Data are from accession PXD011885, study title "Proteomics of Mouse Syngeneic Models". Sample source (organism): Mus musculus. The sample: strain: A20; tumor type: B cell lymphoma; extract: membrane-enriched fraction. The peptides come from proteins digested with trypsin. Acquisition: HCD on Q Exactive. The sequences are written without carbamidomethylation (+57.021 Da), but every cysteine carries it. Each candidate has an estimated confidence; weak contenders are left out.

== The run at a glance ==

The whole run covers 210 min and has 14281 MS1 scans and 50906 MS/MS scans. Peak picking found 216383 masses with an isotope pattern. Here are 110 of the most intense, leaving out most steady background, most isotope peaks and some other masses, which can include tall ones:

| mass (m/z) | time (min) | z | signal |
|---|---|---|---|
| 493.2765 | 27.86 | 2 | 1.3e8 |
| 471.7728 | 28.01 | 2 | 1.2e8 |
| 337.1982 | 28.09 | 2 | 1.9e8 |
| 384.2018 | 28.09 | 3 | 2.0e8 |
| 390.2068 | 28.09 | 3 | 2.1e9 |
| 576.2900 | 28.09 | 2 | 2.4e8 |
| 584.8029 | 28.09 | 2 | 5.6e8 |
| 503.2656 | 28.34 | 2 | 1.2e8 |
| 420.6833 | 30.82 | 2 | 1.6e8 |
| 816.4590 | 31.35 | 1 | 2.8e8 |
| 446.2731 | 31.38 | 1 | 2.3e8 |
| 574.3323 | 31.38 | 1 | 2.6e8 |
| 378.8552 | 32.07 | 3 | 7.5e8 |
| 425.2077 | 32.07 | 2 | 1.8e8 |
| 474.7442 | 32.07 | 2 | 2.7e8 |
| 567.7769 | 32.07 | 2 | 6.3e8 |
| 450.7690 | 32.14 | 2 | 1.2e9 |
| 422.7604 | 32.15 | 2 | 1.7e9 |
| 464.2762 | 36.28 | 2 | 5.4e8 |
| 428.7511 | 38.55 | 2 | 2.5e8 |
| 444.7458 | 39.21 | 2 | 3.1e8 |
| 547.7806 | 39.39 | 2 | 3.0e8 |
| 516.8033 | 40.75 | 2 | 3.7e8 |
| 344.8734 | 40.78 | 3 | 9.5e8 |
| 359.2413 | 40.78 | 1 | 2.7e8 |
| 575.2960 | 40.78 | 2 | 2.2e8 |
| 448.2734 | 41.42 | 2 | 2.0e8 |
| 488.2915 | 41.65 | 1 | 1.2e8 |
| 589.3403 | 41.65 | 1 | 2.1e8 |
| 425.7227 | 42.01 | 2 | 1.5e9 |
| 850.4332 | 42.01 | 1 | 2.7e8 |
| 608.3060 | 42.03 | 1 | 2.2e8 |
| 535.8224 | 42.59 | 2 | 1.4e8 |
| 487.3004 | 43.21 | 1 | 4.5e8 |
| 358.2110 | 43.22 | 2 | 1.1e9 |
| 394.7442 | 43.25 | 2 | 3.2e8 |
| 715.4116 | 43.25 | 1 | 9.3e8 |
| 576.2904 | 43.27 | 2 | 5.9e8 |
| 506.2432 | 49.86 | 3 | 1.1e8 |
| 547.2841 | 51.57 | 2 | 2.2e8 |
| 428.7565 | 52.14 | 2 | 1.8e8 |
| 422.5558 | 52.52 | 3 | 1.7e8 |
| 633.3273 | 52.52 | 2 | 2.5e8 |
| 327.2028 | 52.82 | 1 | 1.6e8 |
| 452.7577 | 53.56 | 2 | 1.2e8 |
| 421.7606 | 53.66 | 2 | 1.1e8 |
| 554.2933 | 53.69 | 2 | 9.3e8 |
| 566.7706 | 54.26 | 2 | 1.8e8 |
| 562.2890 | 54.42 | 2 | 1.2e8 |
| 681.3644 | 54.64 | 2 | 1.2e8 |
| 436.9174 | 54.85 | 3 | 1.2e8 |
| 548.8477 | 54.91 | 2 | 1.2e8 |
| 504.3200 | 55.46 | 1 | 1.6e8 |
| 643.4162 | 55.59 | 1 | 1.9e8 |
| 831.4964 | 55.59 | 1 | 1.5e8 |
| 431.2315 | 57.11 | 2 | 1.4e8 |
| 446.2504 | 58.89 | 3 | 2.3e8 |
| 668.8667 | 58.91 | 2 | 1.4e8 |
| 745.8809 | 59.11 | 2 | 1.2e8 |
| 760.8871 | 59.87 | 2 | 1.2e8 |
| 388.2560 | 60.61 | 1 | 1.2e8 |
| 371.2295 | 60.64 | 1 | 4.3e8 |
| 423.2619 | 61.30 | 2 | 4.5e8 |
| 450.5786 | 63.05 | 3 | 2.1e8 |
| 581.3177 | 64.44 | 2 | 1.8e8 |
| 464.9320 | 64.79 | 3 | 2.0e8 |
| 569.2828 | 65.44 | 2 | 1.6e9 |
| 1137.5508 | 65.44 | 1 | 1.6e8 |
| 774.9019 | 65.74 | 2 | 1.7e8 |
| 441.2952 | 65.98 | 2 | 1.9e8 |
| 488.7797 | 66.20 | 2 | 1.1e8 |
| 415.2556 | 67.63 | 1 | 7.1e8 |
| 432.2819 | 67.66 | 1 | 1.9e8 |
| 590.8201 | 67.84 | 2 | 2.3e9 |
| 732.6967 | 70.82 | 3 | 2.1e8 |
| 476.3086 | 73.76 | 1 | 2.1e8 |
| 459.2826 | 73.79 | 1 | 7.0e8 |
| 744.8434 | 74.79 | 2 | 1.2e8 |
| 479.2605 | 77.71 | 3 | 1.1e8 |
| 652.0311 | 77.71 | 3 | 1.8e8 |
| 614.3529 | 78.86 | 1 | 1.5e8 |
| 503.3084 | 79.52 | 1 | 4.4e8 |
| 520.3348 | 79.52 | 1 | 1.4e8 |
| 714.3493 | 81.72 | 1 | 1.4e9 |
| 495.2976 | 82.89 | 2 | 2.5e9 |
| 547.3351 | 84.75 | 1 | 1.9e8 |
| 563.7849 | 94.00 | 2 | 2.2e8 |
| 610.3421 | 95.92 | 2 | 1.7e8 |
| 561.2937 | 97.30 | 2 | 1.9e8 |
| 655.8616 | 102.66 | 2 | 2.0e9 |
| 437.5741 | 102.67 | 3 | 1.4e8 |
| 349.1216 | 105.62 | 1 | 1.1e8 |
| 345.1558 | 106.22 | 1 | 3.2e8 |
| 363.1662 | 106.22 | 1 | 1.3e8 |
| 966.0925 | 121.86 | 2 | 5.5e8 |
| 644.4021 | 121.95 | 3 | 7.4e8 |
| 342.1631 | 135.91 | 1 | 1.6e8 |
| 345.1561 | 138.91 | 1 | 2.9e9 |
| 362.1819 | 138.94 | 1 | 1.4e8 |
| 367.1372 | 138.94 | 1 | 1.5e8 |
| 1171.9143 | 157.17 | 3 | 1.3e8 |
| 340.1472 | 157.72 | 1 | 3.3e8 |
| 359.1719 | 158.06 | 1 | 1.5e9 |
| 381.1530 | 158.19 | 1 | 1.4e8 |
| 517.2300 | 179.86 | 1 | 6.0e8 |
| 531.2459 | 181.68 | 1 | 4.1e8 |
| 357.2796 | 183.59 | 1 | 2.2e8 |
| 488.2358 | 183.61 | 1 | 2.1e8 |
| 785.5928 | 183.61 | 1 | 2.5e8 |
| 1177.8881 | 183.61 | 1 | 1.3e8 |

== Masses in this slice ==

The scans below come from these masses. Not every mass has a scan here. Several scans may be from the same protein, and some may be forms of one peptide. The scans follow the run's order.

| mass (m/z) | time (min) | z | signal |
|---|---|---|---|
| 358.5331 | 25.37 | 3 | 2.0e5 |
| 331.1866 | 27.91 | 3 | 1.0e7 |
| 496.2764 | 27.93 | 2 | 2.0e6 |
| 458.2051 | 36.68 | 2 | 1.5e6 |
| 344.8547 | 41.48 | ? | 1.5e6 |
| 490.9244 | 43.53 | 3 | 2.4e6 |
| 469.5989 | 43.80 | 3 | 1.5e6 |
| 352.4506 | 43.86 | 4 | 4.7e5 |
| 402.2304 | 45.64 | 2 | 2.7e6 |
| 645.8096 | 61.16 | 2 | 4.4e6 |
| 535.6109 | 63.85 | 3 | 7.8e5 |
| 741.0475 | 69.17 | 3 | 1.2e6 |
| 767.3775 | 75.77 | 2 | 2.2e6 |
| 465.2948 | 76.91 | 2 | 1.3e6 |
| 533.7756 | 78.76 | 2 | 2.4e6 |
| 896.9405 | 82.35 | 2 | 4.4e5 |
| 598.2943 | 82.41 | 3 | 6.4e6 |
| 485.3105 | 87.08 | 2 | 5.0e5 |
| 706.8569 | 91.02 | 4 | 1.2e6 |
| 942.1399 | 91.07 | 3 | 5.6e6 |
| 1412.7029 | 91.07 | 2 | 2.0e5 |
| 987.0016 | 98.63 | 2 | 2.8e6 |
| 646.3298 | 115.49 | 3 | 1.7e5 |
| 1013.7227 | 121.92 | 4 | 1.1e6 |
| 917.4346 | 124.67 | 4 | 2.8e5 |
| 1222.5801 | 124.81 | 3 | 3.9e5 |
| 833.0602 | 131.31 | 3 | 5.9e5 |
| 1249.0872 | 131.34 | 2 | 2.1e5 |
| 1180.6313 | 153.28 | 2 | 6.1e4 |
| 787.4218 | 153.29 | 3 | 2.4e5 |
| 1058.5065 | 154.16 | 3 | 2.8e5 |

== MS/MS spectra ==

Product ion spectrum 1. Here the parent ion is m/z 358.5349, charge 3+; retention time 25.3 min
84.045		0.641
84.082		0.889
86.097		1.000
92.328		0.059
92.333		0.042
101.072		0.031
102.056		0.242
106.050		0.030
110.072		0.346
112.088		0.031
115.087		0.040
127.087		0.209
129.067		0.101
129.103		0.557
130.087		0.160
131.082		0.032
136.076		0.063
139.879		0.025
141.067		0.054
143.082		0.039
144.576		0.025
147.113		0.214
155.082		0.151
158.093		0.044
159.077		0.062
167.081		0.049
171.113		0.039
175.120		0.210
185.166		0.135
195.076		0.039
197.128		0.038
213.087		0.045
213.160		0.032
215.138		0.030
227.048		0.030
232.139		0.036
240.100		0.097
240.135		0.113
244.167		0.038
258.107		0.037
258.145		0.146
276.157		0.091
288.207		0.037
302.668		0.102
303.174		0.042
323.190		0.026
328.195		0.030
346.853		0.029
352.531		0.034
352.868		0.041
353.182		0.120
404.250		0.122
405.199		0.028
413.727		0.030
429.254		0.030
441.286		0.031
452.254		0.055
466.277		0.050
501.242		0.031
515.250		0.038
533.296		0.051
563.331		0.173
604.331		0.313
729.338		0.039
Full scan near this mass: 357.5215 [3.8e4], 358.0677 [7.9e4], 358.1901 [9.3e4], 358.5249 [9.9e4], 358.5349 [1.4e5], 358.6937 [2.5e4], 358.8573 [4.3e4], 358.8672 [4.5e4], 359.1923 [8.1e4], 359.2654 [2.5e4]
Candidate sequences:
  QEIVAEKEK: 99%
What each peak is: imm E-H2O 84.045 | imm K-NH3 84.082 | imm L/I 86.097 | a1 101.072 | imm E 102.056 | y1-H2O 129.103 | y1-NH3 130.087 | y1 147.113 | b2-H2O 240.100 | b2 258.107 | y2-H2O 258.145 | y2 276.157 | y5++ 302.668 | p-H2O+++ 352.531 | p-H2O+++ 13C 352.868 | b3-H2O 353.182 | y3 404.250 | b4-H2O 452.254 | y4 533.296 | y5 604.331

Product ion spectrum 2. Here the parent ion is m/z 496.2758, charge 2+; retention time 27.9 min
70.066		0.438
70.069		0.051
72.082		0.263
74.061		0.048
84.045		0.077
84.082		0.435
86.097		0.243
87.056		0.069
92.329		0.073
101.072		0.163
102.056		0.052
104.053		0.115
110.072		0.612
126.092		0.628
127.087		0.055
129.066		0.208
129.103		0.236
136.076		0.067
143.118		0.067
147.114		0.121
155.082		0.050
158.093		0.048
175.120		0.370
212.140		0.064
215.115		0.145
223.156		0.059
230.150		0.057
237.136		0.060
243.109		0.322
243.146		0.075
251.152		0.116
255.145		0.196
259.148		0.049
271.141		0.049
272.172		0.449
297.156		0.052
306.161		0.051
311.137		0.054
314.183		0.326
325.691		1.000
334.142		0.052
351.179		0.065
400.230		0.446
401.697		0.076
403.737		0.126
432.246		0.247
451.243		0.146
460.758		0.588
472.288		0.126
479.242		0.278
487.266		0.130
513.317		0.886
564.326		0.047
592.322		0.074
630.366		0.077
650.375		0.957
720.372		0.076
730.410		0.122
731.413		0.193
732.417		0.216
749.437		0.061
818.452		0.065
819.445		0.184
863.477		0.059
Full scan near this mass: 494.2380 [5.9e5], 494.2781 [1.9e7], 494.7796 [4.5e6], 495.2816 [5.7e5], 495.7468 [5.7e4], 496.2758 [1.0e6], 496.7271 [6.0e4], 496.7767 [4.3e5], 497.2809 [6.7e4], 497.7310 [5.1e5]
Candidate sequences:
  AGGGVHIQPR: 99%
What each peak is: imm P 70.066 | imm V 72.082 | imm Q-NH3 84.045 | imm L/I 86.097 | a2 101.072 | imm H 110.072 | b2 129.066 | a3 158.093 | y1 175.120 | a4 215.115 | internal-HI-CO 223.156 | internal-VH 237.136 | b4 243.109 | internal-HI 251.152 | y2-NH3 255.145 | internal-GGGV 271.141 | y2 272.172 | y5++ 325.691 | internal-GGVH 351.179 | y3 400.230 | y7++ 403.737 | y8++ 432.246 | a6 451.243 | y9++ 460.758 | b6 479.242 | p-H2O++ 487.266 | y4 513.317 | a7 564.326 | b7 592.322 | y5 650.375 | b8 720.372 | y6-NH3 732.417 | y6 749.437 | y8 863.477

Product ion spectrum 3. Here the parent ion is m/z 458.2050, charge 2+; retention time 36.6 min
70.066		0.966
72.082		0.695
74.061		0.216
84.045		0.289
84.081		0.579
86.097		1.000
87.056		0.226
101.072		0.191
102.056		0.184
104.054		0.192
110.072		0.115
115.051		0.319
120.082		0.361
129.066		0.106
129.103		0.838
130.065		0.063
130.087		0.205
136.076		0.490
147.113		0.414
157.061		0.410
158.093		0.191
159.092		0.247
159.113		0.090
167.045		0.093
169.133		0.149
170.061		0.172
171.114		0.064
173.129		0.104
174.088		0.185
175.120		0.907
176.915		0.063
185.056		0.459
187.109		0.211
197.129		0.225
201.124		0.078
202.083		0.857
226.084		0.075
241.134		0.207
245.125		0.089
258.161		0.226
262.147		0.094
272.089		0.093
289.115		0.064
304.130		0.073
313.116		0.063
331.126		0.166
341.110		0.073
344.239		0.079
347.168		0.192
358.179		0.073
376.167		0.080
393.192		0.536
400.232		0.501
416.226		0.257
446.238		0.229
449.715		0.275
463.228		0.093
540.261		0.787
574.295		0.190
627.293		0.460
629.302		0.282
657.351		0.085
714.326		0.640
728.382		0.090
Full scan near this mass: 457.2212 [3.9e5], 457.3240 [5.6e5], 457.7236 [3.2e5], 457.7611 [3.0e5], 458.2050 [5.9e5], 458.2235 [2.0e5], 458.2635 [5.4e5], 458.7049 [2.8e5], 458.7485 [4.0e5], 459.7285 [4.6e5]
Candidate sequences:
  SNSSFMSR: 99%
What each peak is: imm N 87.056 | imm M 104.054 | imm F 120.082 | y1-NH3 158.093 | a2 174.088 | y1 175.120 | b2-NH3 185.056 | b2 202.083 | y2-NH3 245.125 | b3-NH3 272.089 | b3 289.115 | y3-NH3 376.167 | y3 393.192 | y4 540.261 | y5 627.293 | y6 714.326

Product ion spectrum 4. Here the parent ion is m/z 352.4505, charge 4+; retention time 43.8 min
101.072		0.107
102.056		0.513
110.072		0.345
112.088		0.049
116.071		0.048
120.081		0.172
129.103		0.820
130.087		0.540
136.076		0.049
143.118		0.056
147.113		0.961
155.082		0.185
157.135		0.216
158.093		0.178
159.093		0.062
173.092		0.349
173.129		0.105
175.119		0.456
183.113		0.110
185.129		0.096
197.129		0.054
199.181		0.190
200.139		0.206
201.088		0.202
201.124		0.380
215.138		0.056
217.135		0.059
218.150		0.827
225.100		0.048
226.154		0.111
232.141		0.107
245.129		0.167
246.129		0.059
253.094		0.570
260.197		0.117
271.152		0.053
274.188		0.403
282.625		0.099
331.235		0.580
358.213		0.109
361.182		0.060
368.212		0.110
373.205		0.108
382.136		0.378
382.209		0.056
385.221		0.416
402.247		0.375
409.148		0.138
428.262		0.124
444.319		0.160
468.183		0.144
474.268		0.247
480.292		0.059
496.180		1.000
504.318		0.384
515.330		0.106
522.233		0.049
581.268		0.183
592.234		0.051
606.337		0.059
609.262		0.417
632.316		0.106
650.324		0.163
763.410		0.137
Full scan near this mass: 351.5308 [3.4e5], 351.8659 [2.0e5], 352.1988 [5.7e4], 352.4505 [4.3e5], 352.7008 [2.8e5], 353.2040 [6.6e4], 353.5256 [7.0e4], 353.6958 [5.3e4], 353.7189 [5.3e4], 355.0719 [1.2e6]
Candidate sequences:
  KPHAESLELQVR: 99%
What each peak is: imm Q 101.072 | imm E 102.056 | imm H 110.072 | imm R-NH3 112.088 | y1-NH3 158.093 | y1 175.119 | b2 226.154 | y2 274.188 | b7-H2O++ 373.205 | b7++ 382.209 | y3-NH3 385.221 | y3 402.247 | y4 515.330 | b6-H2O 632.316 | b6 650.324 | b7 763.410

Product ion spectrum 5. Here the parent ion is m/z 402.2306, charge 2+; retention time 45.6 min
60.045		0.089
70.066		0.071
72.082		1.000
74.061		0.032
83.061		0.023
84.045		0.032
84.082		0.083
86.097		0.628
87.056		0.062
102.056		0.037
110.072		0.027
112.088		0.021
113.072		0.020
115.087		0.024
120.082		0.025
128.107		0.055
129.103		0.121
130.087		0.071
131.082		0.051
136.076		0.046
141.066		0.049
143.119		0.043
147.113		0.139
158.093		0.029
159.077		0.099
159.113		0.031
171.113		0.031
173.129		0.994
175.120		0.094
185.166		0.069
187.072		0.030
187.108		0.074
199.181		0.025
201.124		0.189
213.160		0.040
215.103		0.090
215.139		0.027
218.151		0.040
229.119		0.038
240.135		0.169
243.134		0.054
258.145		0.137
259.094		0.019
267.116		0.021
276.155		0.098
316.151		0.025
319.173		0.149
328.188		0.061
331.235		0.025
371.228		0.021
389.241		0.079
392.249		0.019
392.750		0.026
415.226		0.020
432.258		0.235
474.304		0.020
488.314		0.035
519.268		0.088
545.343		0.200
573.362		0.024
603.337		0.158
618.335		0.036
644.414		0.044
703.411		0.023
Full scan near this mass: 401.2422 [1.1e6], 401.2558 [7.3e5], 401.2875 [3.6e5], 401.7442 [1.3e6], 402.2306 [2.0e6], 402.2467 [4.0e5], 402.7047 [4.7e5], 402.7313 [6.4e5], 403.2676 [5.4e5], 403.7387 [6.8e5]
Candidate sequences:
  SIDVIEK: 80%
  SIDVLEK: 15%
What each peak is for the first candidate: a1 60.045 | imm V 72.082 | imm E-H2O 84.045 | imm K-NH3 84.082 | imm L/I 86.097 | imm E 102.056 | y1-H2O 129.103 | y1-NH3 130.087 | y1 147.113 | a2 173.129 | internal-VI-CO 185.166 | internal-DV-CO 187.108 | b2 201.124 | internal-VI 213.160 | internal-DV 215.103 | internal-IE-CO 215.139 | internal-ID 229.119 | internal-IE 243.134 | y2-H2O 258.145 | y2 276.155 | b3 316.151 | internal-IDV 328.188 | y3-H2O 371.228 | y3 389.241 | y4 488.314 | y5 603.337

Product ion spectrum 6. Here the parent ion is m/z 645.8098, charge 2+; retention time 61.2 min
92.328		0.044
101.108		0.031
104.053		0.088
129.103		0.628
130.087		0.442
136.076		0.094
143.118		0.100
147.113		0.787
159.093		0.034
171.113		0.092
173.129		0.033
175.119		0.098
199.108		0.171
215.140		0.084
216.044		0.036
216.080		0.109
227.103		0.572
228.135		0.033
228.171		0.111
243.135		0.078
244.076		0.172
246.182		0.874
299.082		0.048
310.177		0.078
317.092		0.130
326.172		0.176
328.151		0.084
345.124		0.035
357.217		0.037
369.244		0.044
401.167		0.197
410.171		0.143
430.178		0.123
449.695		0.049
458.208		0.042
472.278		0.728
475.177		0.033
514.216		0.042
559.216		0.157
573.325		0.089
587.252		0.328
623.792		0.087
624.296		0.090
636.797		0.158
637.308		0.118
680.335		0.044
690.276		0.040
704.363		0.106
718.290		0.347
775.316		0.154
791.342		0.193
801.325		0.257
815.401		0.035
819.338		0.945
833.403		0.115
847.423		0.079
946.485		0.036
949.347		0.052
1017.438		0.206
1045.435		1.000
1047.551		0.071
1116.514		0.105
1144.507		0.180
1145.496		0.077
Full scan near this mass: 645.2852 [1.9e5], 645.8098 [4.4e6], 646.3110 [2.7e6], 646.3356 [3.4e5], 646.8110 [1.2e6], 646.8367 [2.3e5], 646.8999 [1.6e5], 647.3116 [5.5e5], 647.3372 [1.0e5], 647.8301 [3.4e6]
Candidate sequences: no peptide assigned

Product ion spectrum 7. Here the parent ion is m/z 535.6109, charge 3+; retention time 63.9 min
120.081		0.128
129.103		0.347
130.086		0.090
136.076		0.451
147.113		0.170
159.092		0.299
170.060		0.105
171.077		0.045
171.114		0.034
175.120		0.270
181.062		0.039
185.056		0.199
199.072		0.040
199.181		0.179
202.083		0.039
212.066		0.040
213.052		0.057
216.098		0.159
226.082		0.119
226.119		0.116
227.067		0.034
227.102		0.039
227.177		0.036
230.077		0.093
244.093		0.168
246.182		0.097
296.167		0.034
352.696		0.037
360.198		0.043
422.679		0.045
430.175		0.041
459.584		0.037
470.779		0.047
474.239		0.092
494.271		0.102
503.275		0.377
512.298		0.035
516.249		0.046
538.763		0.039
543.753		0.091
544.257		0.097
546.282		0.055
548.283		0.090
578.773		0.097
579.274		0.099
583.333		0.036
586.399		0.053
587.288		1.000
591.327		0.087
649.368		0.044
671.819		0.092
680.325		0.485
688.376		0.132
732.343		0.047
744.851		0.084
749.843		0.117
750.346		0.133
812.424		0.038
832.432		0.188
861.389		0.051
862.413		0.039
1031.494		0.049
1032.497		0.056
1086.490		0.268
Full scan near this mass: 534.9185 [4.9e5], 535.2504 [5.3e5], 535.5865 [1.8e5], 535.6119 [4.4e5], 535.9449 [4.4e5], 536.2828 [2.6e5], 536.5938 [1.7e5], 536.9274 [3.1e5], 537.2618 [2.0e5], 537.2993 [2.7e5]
Candidate sequences:
  DNPQTHYYAVAVVK: 90%
What each peak is: y1-H2O 129.103 | y1-NH3 130.086 | imm Y 136.076 | y1 147.113 | a2 202.083 | b2-H2O 212.066 | b2-NH3 213.052 | b2 230.077 | y2 246.182 | y6 586.399 | b12++ 680.325 | y12++ 688.376

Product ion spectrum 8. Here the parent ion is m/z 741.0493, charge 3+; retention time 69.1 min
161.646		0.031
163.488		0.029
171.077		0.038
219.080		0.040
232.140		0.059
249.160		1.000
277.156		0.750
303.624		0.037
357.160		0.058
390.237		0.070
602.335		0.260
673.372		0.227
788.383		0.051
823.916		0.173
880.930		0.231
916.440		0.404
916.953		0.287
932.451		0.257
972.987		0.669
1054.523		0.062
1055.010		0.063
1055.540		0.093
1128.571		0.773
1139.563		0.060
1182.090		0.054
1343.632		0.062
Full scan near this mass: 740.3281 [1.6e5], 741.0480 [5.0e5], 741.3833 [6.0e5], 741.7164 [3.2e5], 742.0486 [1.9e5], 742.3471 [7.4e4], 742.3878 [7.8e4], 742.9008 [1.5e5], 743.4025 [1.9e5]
Candidate sequences:
  IYLADTNSSKPVGSDAPCVVK: 90%
What each peak is: a2 249.160 | b2 277.156 | internal-PCV 357.160 | b3 390.237 | y5 602.335 | y6 673.372 | y7 788.383 | y17++ 880.930 | y18++ 916.440 | y9 932.451 | y19++ 972.987 | y20++ 1054.523 | y11 1128.571

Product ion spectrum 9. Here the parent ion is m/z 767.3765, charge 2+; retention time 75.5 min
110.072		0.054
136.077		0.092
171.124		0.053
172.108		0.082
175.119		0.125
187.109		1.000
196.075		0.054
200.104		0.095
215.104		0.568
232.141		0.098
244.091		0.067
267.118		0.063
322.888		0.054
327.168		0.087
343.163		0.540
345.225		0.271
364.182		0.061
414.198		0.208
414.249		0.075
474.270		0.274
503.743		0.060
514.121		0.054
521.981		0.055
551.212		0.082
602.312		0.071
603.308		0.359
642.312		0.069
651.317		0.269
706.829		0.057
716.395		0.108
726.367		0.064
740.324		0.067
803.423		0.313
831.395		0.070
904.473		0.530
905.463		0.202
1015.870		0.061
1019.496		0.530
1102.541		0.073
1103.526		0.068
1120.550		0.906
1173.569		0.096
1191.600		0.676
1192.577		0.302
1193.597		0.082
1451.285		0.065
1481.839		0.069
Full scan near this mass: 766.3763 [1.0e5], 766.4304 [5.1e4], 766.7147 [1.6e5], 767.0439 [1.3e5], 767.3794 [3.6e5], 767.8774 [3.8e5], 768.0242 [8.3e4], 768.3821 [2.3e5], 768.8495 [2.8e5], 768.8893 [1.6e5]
Candidate sequences:
  DVQATDTSIEELGR: 99%
What each peak is: internal-QA-CO 172.108 | y1 175.119 | a2 187.109 | internal-QA 200.104 | b2 215.104 | y2 232.141 | b3 343.163 | y3 345.225 | b4 414.198 | y4 474.270 | y5 603.308 | y12-H2O++ 651.317 | y6 716.395 | y7 803.423 | y8 904.473 | y9 1019.496 | y10-H2O 1102.541 | y10-NH3 1103.526 | y10 1120.550 | y11-H2O 1173.569 | y11 1191.600

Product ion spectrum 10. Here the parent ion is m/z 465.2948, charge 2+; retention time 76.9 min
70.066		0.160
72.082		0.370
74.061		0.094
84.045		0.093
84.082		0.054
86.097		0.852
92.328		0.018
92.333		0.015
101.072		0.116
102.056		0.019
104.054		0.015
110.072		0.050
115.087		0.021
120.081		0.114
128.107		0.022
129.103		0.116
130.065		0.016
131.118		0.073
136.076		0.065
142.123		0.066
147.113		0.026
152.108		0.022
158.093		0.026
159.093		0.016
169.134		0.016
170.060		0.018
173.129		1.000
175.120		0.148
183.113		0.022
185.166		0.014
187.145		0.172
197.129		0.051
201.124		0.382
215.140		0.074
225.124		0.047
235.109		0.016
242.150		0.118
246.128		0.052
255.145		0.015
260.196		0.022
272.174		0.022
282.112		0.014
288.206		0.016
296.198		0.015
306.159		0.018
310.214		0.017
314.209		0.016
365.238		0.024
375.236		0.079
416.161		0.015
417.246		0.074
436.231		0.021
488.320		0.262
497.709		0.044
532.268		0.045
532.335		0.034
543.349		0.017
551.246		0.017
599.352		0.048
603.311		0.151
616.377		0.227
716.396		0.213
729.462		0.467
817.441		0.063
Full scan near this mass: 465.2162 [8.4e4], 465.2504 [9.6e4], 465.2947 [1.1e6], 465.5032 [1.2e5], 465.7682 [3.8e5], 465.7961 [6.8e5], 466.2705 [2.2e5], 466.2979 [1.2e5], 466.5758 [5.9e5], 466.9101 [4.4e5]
Candidate sequences:
  TVLQLSLR: 99%
What each peak is: imm V 72.082 | a1 74.061 | imm Q-NH3 84.045 | imm L/I 86.097 | imm Q 101.072 | y1-NH3 158.093 | a2 173.129 | y1 175.120 | b2-H2O 183.113 | b2 201.124 | internal-LQ 242.150 | y2 288.206 | b3-H2O 296.198 | b3 314.209 | y6++ 365.238 | y3 375.236 | y4 488.320 | y5-NH3 599.352 | y5 616.377 | y6 729.462
Likely interfering peptide: LTLADIER, charge 2, m/z 465.77; its peaks: b2 215.140 | y3 417.246 | y5 603.311 | y6 716.396 | y7 817.441

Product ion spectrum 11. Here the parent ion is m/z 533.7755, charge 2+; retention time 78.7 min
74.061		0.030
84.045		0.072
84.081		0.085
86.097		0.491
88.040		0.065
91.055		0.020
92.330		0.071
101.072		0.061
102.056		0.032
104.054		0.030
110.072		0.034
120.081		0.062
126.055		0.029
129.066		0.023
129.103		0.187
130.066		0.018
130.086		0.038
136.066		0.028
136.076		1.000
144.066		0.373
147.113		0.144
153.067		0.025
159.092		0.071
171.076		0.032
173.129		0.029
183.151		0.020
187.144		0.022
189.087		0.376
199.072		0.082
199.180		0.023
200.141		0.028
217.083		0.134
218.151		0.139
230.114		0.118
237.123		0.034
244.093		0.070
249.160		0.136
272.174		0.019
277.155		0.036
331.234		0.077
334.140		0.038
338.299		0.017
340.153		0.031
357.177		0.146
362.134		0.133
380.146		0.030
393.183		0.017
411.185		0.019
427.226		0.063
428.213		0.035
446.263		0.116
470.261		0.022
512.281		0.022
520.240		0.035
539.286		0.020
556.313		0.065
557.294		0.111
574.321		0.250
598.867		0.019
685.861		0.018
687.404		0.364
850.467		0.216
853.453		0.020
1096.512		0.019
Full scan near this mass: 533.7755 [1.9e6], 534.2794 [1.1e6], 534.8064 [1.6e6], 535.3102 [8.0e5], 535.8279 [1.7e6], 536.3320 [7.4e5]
Candidate sequences:
  DTYLQDLAK: 99%
What each peak is: imm T 74.061 | imm Q-NH3 84.045 | imm K-NH3 84.081 | imm L/I 86.097 | a1 88.040 | imm Q 101.072 | y1-H2O 129.103 | y1-NH3 130.086 | imm Y 136.076 | y1 147.113 | a2 189.087 | b2-H2O 199.072 | y2-H2O 200.141 | b2 217.083 | y2 218.151 | internal-QD 244.093 | internal-YL-CO 249.160 | internal-YL 277.155 | y3 331.234 | internal-LQD 357.177 | b3-H2O 362.134 | b3 380.146 | internal-QDLA 428.213 | y4 446.263 | internal-LQDL 470.261 | internal-YLQD 520.240 | y5-H2O 556.313 | y5-NH3 557.294 | y5 574.321 | y6 687.404 | y7 850.467

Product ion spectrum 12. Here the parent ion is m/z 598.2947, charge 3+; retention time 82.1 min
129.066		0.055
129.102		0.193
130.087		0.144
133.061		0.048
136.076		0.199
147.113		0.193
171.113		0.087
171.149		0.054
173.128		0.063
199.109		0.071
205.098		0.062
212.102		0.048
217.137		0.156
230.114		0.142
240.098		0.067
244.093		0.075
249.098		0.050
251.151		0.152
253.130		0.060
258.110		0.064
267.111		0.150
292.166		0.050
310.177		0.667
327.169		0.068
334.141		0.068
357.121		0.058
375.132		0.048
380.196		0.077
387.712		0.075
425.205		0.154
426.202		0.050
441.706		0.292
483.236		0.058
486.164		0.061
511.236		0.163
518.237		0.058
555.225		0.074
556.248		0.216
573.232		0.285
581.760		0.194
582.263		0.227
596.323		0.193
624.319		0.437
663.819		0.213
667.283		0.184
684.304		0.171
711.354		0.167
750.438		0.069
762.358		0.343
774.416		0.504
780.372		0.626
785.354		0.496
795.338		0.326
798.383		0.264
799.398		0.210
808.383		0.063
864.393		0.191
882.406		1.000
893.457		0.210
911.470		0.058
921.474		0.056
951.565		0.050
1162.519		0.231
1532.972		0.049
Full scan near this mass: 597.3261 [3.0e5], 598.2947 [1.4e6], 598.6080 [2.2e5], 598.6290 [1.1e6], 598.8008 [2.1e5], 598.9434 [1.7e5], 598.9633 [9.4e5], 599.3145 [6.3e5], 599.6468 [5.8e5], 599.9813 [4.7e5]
Candidate sequences:
  MLEHLSSLPTQMDYK: 99%
What each peak is: y1-H2O 129.102 | y1-NH3 130.087 | imm Y 136.076 | y1 147.113 | internal-PT-CO 171.113 | internal-PT 199.109 | internal-TQ-H2O 212.102 | a2 217.137 | internal-TQ 230.114 | internal-EH-H2O 249.098 | internal-HL 251.151 | internal-EH 267.111 | y2-H2O 292.166 | y2 310.177 | internal-PTQ 327.169 | y5-NH3++ 334.141 | internal-QMD 375.132 | internal-LEH 380.196 | y3 425.205 | y7++ 441.706 | a4 483.236 | b4 511.236 | y4 556.248 | internal-PTQMD 573.232 | a5 596.323 | b5 624.319 | y5-NH3 667.283 | y5 684.304 | b6 711.354 | b7-H2O 780.372 | y6 785.354 | b7 798.383 | y7-H2O 864.393 | y7 882.406 | b8-H2O 893.457 | b8 911.470

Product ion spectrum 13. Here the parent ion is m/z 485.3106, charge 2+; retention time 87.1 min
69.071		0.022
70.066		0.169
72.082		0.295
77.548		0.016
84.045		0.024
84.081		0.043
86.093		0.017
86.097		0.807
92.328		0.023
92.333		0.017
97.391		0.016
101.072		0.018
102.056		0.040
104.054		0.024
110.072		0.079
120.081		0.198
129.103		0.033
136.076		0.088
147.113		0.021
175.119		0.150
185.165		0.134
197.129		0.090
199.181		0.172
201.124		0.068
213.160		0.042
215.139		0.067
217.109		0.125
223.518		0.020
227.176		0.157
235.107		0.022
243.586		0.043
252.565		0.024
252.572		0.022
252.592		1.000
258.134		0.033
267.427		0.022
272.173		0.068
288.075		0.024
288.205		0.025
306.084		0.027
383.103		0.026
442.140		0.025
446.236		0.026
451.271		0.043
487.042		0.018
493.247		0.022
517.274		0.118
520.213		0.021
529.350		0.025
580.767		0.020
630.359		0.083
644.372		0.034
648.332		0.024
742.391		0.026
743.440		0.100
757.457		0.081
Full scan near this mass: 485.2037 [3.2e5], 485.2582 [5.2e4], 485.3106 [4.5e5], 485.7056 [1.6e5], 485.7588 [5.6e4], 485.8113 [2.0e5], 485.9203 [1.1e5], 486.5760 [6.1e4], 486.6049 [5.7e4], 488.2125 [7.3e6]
Candidate sequences:
  LLLLAGVDR: 80%
  another sequence or form: 20%
What each peak is: imm V 72.082 | imm L/I 86.097 | y1 175.119 | a2 199.181 | b2 227.176 | y4 446.236 | y5 517.274 | y6 630.359 | y7 743.440

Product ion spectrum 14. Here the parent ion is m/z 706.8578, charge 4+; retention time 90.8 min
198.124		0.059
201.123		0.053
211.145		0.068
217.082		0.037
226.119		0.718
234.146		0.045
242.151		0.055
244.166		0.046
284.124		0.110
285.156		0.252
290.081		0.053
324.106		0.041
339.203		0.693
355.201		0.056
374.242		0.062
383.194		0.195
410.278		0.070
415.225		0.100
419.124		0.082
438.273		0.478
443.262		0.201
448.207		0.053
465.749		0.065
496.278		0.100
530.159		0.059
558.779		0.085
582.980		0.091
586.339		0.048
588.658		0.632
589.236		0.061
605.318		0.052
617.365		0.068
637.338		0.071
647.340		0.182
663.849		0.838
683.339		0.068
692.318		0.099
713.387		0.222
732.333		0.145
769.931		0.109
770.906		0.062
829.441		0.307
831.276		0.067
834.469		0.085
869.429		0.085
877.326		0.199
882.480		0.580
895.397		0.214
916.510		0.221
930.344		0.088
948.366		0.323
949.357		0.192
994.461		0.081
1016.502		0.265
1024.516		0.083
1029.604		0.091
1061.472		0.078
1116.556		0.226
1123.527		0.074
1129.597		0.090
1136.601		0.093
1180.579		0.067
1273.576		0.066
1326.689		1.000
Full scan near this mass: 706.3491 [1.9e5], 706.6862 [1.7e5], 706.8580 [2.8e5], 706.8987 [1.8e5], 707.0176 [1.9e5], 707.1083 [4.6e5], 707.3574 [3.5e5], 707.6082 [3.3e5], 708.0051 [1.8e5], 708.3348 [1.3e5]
Candidate sequences:
  VTEECEEAIPQLVPIGETPDKENVK: 90%
What each peak is: internal-PQ-CO 198.124 | b2 201.123 | internal-IP 211.145 | internal-PQ 226.119 | internal-QL 242.151 | internal-EC 290.081 | internal-IPQ 339.203 | y7++ 415.225 | internal-EEC 419.124 | internal-PQLV 438.273 | y8++ 465.749 | y10++ 558.779 | y16+++ 588.658 | y5 617.365 | y12++ 663.849 | internal-PDKENV 683.339 | y13++ 713.387 | y14++ 769.931 | y7 829.441 | b7 877.326 | y16++ 882.480 | b8-H2O 930.344 | b8 948.366 | y10 1116.556 | y12 1326.689

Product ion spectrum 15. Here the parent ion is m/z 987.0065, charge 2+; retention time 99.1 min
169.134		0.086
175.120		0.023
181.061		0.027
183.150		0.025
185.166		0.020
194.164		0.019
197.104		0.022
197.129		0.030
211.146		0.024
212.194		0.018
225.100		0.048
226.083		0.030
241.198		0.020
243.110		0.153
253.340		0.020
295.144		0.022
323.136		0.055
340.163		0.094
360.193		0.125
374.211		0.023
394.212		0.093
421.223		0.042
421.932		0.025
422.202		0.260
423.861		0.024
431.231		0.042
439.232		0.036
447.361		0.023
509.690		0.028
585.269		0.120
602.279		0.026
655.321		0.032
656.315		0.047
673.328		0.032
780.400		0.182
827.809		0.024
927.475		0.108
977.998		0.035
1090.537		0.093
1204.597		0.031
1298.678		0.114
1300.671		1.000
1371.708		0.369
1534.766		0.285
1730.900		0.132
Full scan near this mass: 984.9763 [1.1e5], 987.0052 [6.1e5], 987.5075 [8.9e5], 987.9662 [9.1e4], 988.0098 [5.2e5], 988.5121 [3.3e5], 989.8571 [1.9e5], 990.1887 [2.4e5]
Candidate sequences:
  QNPVYAPLYFPEELHR: 99%
What each peak is: internal-PV-CO 169.134 | y1 175.120 | internal-PL-CO 183.150 | internal-PV 197.129 | internal-PL 211.146 | b2-H2O 225.100 | b2-NH3 226.083 | b2 243.110 | b3-NH3 323.136 | b3 340.163 | internal-PVY 360.193 | internal-PLY 374.211 | b4-H2O 421.223 | b4-NH3 422.202 | internal-PVYA 431.231 | b4 439.232 | b5-NH3 585.269 | b6-H2O 655.321 | b6-NH3 656.315 | b6 673.328 | y6 780.400 | y7 927.475 | p-H2O++ 977.998 | y8 1090.537 | y10 1300.671 | y11 1371.708 | y12 1534.766 | y14 1730.900

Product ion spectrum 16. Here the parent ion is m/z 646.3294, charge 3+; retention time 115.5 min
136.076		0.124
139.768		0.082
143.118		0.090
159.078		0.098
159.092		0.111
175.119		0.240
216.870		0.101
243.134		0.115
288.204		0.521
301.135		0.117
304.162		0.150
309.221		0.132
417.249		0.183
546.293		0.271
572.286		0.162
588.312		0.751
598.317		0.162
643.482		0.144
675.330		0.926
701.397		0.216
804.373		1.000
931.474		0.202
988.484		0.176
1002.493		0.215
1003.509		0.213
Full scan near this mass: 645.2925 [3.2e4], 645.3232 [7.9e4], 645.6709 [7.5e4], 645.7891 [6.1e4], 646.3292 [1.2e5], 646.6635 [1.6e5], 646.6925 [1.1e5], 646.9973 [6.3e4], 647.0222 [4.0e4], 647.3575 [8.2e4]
Candidate sequences:
  ASLYHIYTALEEEIER: 99%
What each peak is: imm Y 136.076 | b2 159.078 | y1 175.119 | internal-LE 243.134 | y2 304.162 | y3 417.249 | y4 546.293 | b5 572.286 | y5 675.330 | y6 804.373 | b8-H2O 931.474 | y8 988.484 | b9-H2O 1002.493

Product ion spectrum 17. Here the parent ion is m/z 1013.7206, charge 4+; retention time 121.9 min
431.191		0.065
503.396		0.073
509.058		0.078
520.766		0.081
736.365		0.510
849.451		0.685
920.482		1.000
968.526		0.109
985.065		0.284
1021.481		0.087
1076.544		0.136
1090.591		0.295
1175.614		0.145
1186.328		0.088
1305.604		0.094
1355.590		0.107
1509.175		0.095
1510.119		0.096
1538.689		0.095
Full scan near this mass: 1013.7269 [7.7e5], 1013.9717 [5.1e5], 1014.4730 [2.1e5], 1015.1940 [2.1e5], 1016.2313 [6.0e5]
Candidate sequences: unassigned

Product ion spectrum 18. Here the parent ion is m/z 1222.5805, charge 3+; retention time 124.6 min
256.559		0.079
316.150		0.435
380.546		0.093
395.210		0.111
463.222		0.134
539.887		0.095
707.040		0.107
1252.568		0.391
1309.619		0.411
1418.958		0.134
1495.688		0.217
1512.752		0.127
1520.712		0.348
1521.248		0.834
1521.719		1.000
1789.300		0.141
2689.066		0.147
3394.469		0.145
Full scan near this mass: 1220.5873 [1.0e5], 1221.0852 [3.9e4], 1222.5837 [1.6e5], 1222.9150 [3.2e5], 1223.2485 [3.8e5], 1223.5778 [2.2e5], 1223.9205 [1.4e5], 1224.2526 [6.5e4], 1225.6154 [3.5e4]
Candidate sequences:
  SEVFYPGETVVHGPGEATALEWGPNTWMVEYGR: 60%
  another sequence or form: 40%
What each peak is: b3 316.150 | y3 395.210 | b4 463.222 | y10 1252.568 | y11 1309.619 | y12 1495.688 | y28++ 1520.712

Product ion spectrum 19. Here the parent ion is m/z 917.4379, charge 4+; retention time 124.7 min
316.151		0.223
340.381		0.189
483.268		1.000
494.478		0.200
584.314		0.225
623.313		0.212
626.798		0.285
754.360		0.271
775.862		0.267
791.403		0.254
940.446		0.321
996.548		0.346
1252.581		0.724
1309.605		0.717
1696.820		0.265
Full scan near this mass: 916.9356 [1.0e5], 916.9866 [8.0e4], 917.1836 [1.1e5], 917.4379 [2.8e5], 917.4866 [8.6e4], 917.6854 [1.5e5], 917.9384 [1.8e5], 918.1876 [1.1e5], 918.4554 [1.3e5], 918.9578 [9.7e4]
Candidate sequences:
  SEVFYPGETVVHGPGEATALEWGPNTWMVEYGR at M+1: 60%
  another sequence or form: 40%
What each peak is: b3 316.151 | y5 623.313 | y10++ 626.798 | y6 754.360 | y7 940.446 | y10 1252.581 | y11 1309.605

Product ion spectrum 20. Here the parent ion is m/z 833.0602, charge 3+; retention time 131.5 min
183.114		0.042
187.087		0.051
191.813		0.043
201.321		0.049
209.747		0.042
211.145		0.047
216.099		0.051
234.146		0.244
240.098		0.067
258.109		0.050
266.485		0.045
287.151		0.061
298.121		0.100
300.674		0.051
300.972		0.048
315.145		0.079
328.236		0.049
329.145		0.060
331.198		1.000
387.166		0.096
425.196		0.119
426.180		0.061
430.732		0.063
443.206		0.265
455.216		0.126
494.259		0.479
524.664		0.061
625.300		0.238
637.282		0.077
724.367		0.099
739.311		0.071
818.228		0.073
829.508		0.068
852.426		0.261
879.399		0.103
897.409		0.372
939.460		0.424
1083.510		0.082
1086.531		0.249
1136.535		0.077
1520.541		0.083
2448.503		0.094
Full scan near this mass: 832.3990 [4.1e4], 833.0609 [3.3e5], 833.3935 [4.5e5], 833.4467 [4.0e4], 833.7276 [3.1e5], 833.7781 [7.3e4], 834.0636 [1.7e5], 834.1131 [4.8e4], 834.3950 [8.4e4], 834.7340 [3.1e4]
Candidate sequences:
  QWQPDIEWAEQFSGAVMYPSK: 99%
What each peak is: internal-SGA 216.099 | y2 234.146 | internal-EQ-H2O 240.098 | internal-EQ 258.109 | a2 287.151 | b2-NH3 298.121 | b2 315.145 | internal-AEQ 329.145 | y3 331.198 | internal-EWA 387.166 | b3-H2O 425.196 | b3-NH3 426.180 | b3 443.206 | internal-PDIE 455.216 | y4 494.259 | y5 625.300 | b5-H2O 637.282 | y6 724.367 | y8 852.426 | b7-H2O 879.399 | b7 897.409 | y9 939.460 | y10 1086.531 | b9-H2O 1136.535

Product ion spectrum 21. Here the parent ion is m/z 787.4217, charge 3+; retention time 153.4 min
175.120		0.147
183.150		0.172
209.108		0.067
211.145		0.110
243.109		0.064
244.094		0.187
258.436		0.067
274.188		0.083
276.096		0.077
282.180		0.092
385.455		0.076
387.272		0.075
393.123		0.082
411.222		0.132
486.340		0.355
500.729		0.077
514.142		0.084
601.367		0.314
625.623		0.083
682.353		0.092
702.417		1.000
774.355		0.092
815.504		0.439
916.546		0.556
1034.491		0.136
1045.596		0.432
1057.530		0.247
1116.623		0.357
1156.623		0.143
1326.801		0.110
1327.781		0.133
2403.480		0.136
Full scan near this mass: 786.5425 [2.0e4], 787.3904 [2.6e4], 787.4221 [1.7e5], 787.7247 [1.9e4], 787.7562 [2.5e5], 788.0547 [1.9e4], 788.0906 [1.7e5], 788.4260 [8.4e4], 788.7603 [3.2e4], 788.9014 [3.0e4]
Candidate sequences:
  SVNQESFIEPLAETITDVLVR: 99%
What each peak is: y1 175.120 | internal-PL-CO 183.150 | internal-PL 211.145 | internal-NQ 243.109 | y2 274.188 | internal-PLA 282.180 | y3 387.272 | internal-EPLA 411.222 | y4 486.340 | y5 601.367 | y6 702.417 | b7-H2O 774.355 | y7 815.504 | y8 916.546 | b9 1034.491 | y9 1045.596 | y10 1116.623

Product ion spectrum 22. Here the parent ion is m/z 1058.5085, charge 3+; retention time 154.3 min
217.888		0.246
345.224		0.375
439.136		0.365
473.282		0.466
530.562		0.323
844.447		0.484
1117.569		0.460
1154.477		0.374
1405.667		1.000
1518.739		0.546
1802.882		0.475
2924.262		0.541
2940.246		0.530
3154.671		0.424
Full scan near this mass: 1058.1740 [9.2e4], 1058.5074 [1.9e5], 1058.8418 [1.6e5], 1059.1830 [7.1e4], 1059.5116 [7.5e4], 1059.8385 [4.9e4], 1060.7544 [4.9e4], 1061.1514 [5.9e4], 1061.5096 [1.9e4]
Candidate sequences:
  LSDCSLGDSASTSFLLLCQCLEELQGIR at M+1: 60%
  another sequence or form: 40%
What each peak is: y3 345.224 | y4 473.282 | y7 844.447 | y9 1117.569 | y11 1405.667 | y12 1518.739

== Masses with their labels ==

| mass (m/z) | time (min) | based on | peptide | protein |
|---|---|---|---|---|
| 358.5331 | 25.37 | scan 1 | QEIVAEKEK | Coro1c |
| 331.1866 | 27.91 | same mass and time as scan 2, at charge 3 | AGGGVHIQPR | Ndufb2 |
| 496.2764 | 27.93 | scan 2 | AGGGVHIQPR | Ndufb2 |
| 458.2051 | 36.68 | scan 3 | SNSSFMSR | Esyt1 |
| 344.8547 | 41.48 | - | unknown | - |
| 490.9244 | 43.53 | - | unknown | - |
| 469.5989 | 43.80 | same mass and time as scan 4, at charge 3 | KPHAESLELQVR | Esyt1 |
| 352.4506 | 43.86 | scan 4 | KPHAESLELQVR | Esyt1 |
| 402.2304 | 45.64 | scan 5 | SIDVIEK (I or L uncertain) | Nasp |
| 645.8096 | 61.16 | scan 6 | unknown | - |
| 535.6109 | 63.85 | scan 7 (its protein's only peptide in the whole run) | DNPQTHYYAVAVVK | TF of Bos taurus, a contaminant (rests on one peptide) |
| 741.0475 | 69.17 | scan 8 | IYLADTNSSKPVGSDAPCVVK | Vrk1 |
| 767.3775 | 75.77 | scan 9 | DVQATDTSIEELGR | Stoml2 |
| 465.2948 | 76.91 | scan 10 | TVLQLSLR | Vrk1 |
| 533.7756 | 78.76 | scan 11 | DTYLQDLAK | Surf6 |
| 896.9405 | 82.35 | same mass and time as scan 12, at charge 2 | MLEHLSSLPTQMDYK | Spcs1 |
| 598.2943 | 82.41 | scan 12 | MLEHLSSLPTQMDYK | Spcs1 |
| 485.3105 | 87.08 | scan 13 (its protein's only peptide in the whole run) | LLLLAGVDR (uncertain) | Ppme1, if the peptide is right (rests on one peptide) |
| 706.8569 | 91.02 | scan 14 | VTEECEEAIPQLVPIGETPDKENVK | Rsl1d1 |
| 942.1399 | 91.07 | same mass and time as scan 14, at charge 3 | VTEECEEAIPQLVPIGETPDKENVK | Rsl1d1 |
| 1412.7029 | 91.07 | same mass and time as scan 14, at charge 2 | VTEECEEAIPQLVPIGETPDKENVK | Rsl1d1 |
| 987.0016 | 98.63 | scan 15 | QNPVYAPLYFPEELHR | Hmox1 |
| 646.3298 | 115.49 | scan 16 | ASLYHIYTALEEEIER | Hmox1 |
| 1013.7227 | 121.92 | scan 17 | unknown | - |
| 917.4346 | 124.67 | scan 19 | SEVFYPGETVVHGPGEATALEWGPNTWMVEYGR at M+1 (uncertain) | Sigmar1, if the peptide is right |
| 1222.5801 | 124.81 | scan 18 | SEVFYPGETVVHGPGEATALEWGPNTWMVEYGR (uncertain) | Sigmar1, if the peptide is right |
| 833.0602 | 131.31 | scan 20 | QWQPDIEWAEQFSGAVMYPSK | Ndufs2 |
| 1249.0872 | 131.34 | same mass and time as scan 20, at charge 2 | QWQPDIEWAEQFSGAVMYPSK | Ndufs2 |
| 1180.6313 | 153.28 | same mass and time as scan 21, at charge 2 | SVNQESFIEPLAETITDVLVR | Mcl1 |
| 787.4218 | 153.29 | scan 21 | SVNQESFIEPLAETITDVLVR | Mcl1 |
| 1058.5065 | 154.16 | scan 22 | LSDCSLGDSASTSFLLLCQCLEELQGIR at M+1 (uncertain) | Pdcd11, if the peptide is right |

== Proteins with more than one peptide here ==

- Scans 3 and 4: 2 peptides of Extended synaptotagmin-1 (Esyt1, Q3U7R1). These scans cover residues 842-853 and 1049-1056 of its 1092 residues.
- Scans 8 and 10: 2 peptides of Serine/threonine-protein kinase VRK1 (Vrk1, Q80X41). These scans cover residues 51-71 and 153-160 of its 440 residues.
- Scans 15 and 16: 2 peptides of Heme oxygenase 1 (Hmox1, P14901). These scans cover residues 52-67 and 70-85 of its 289 residues.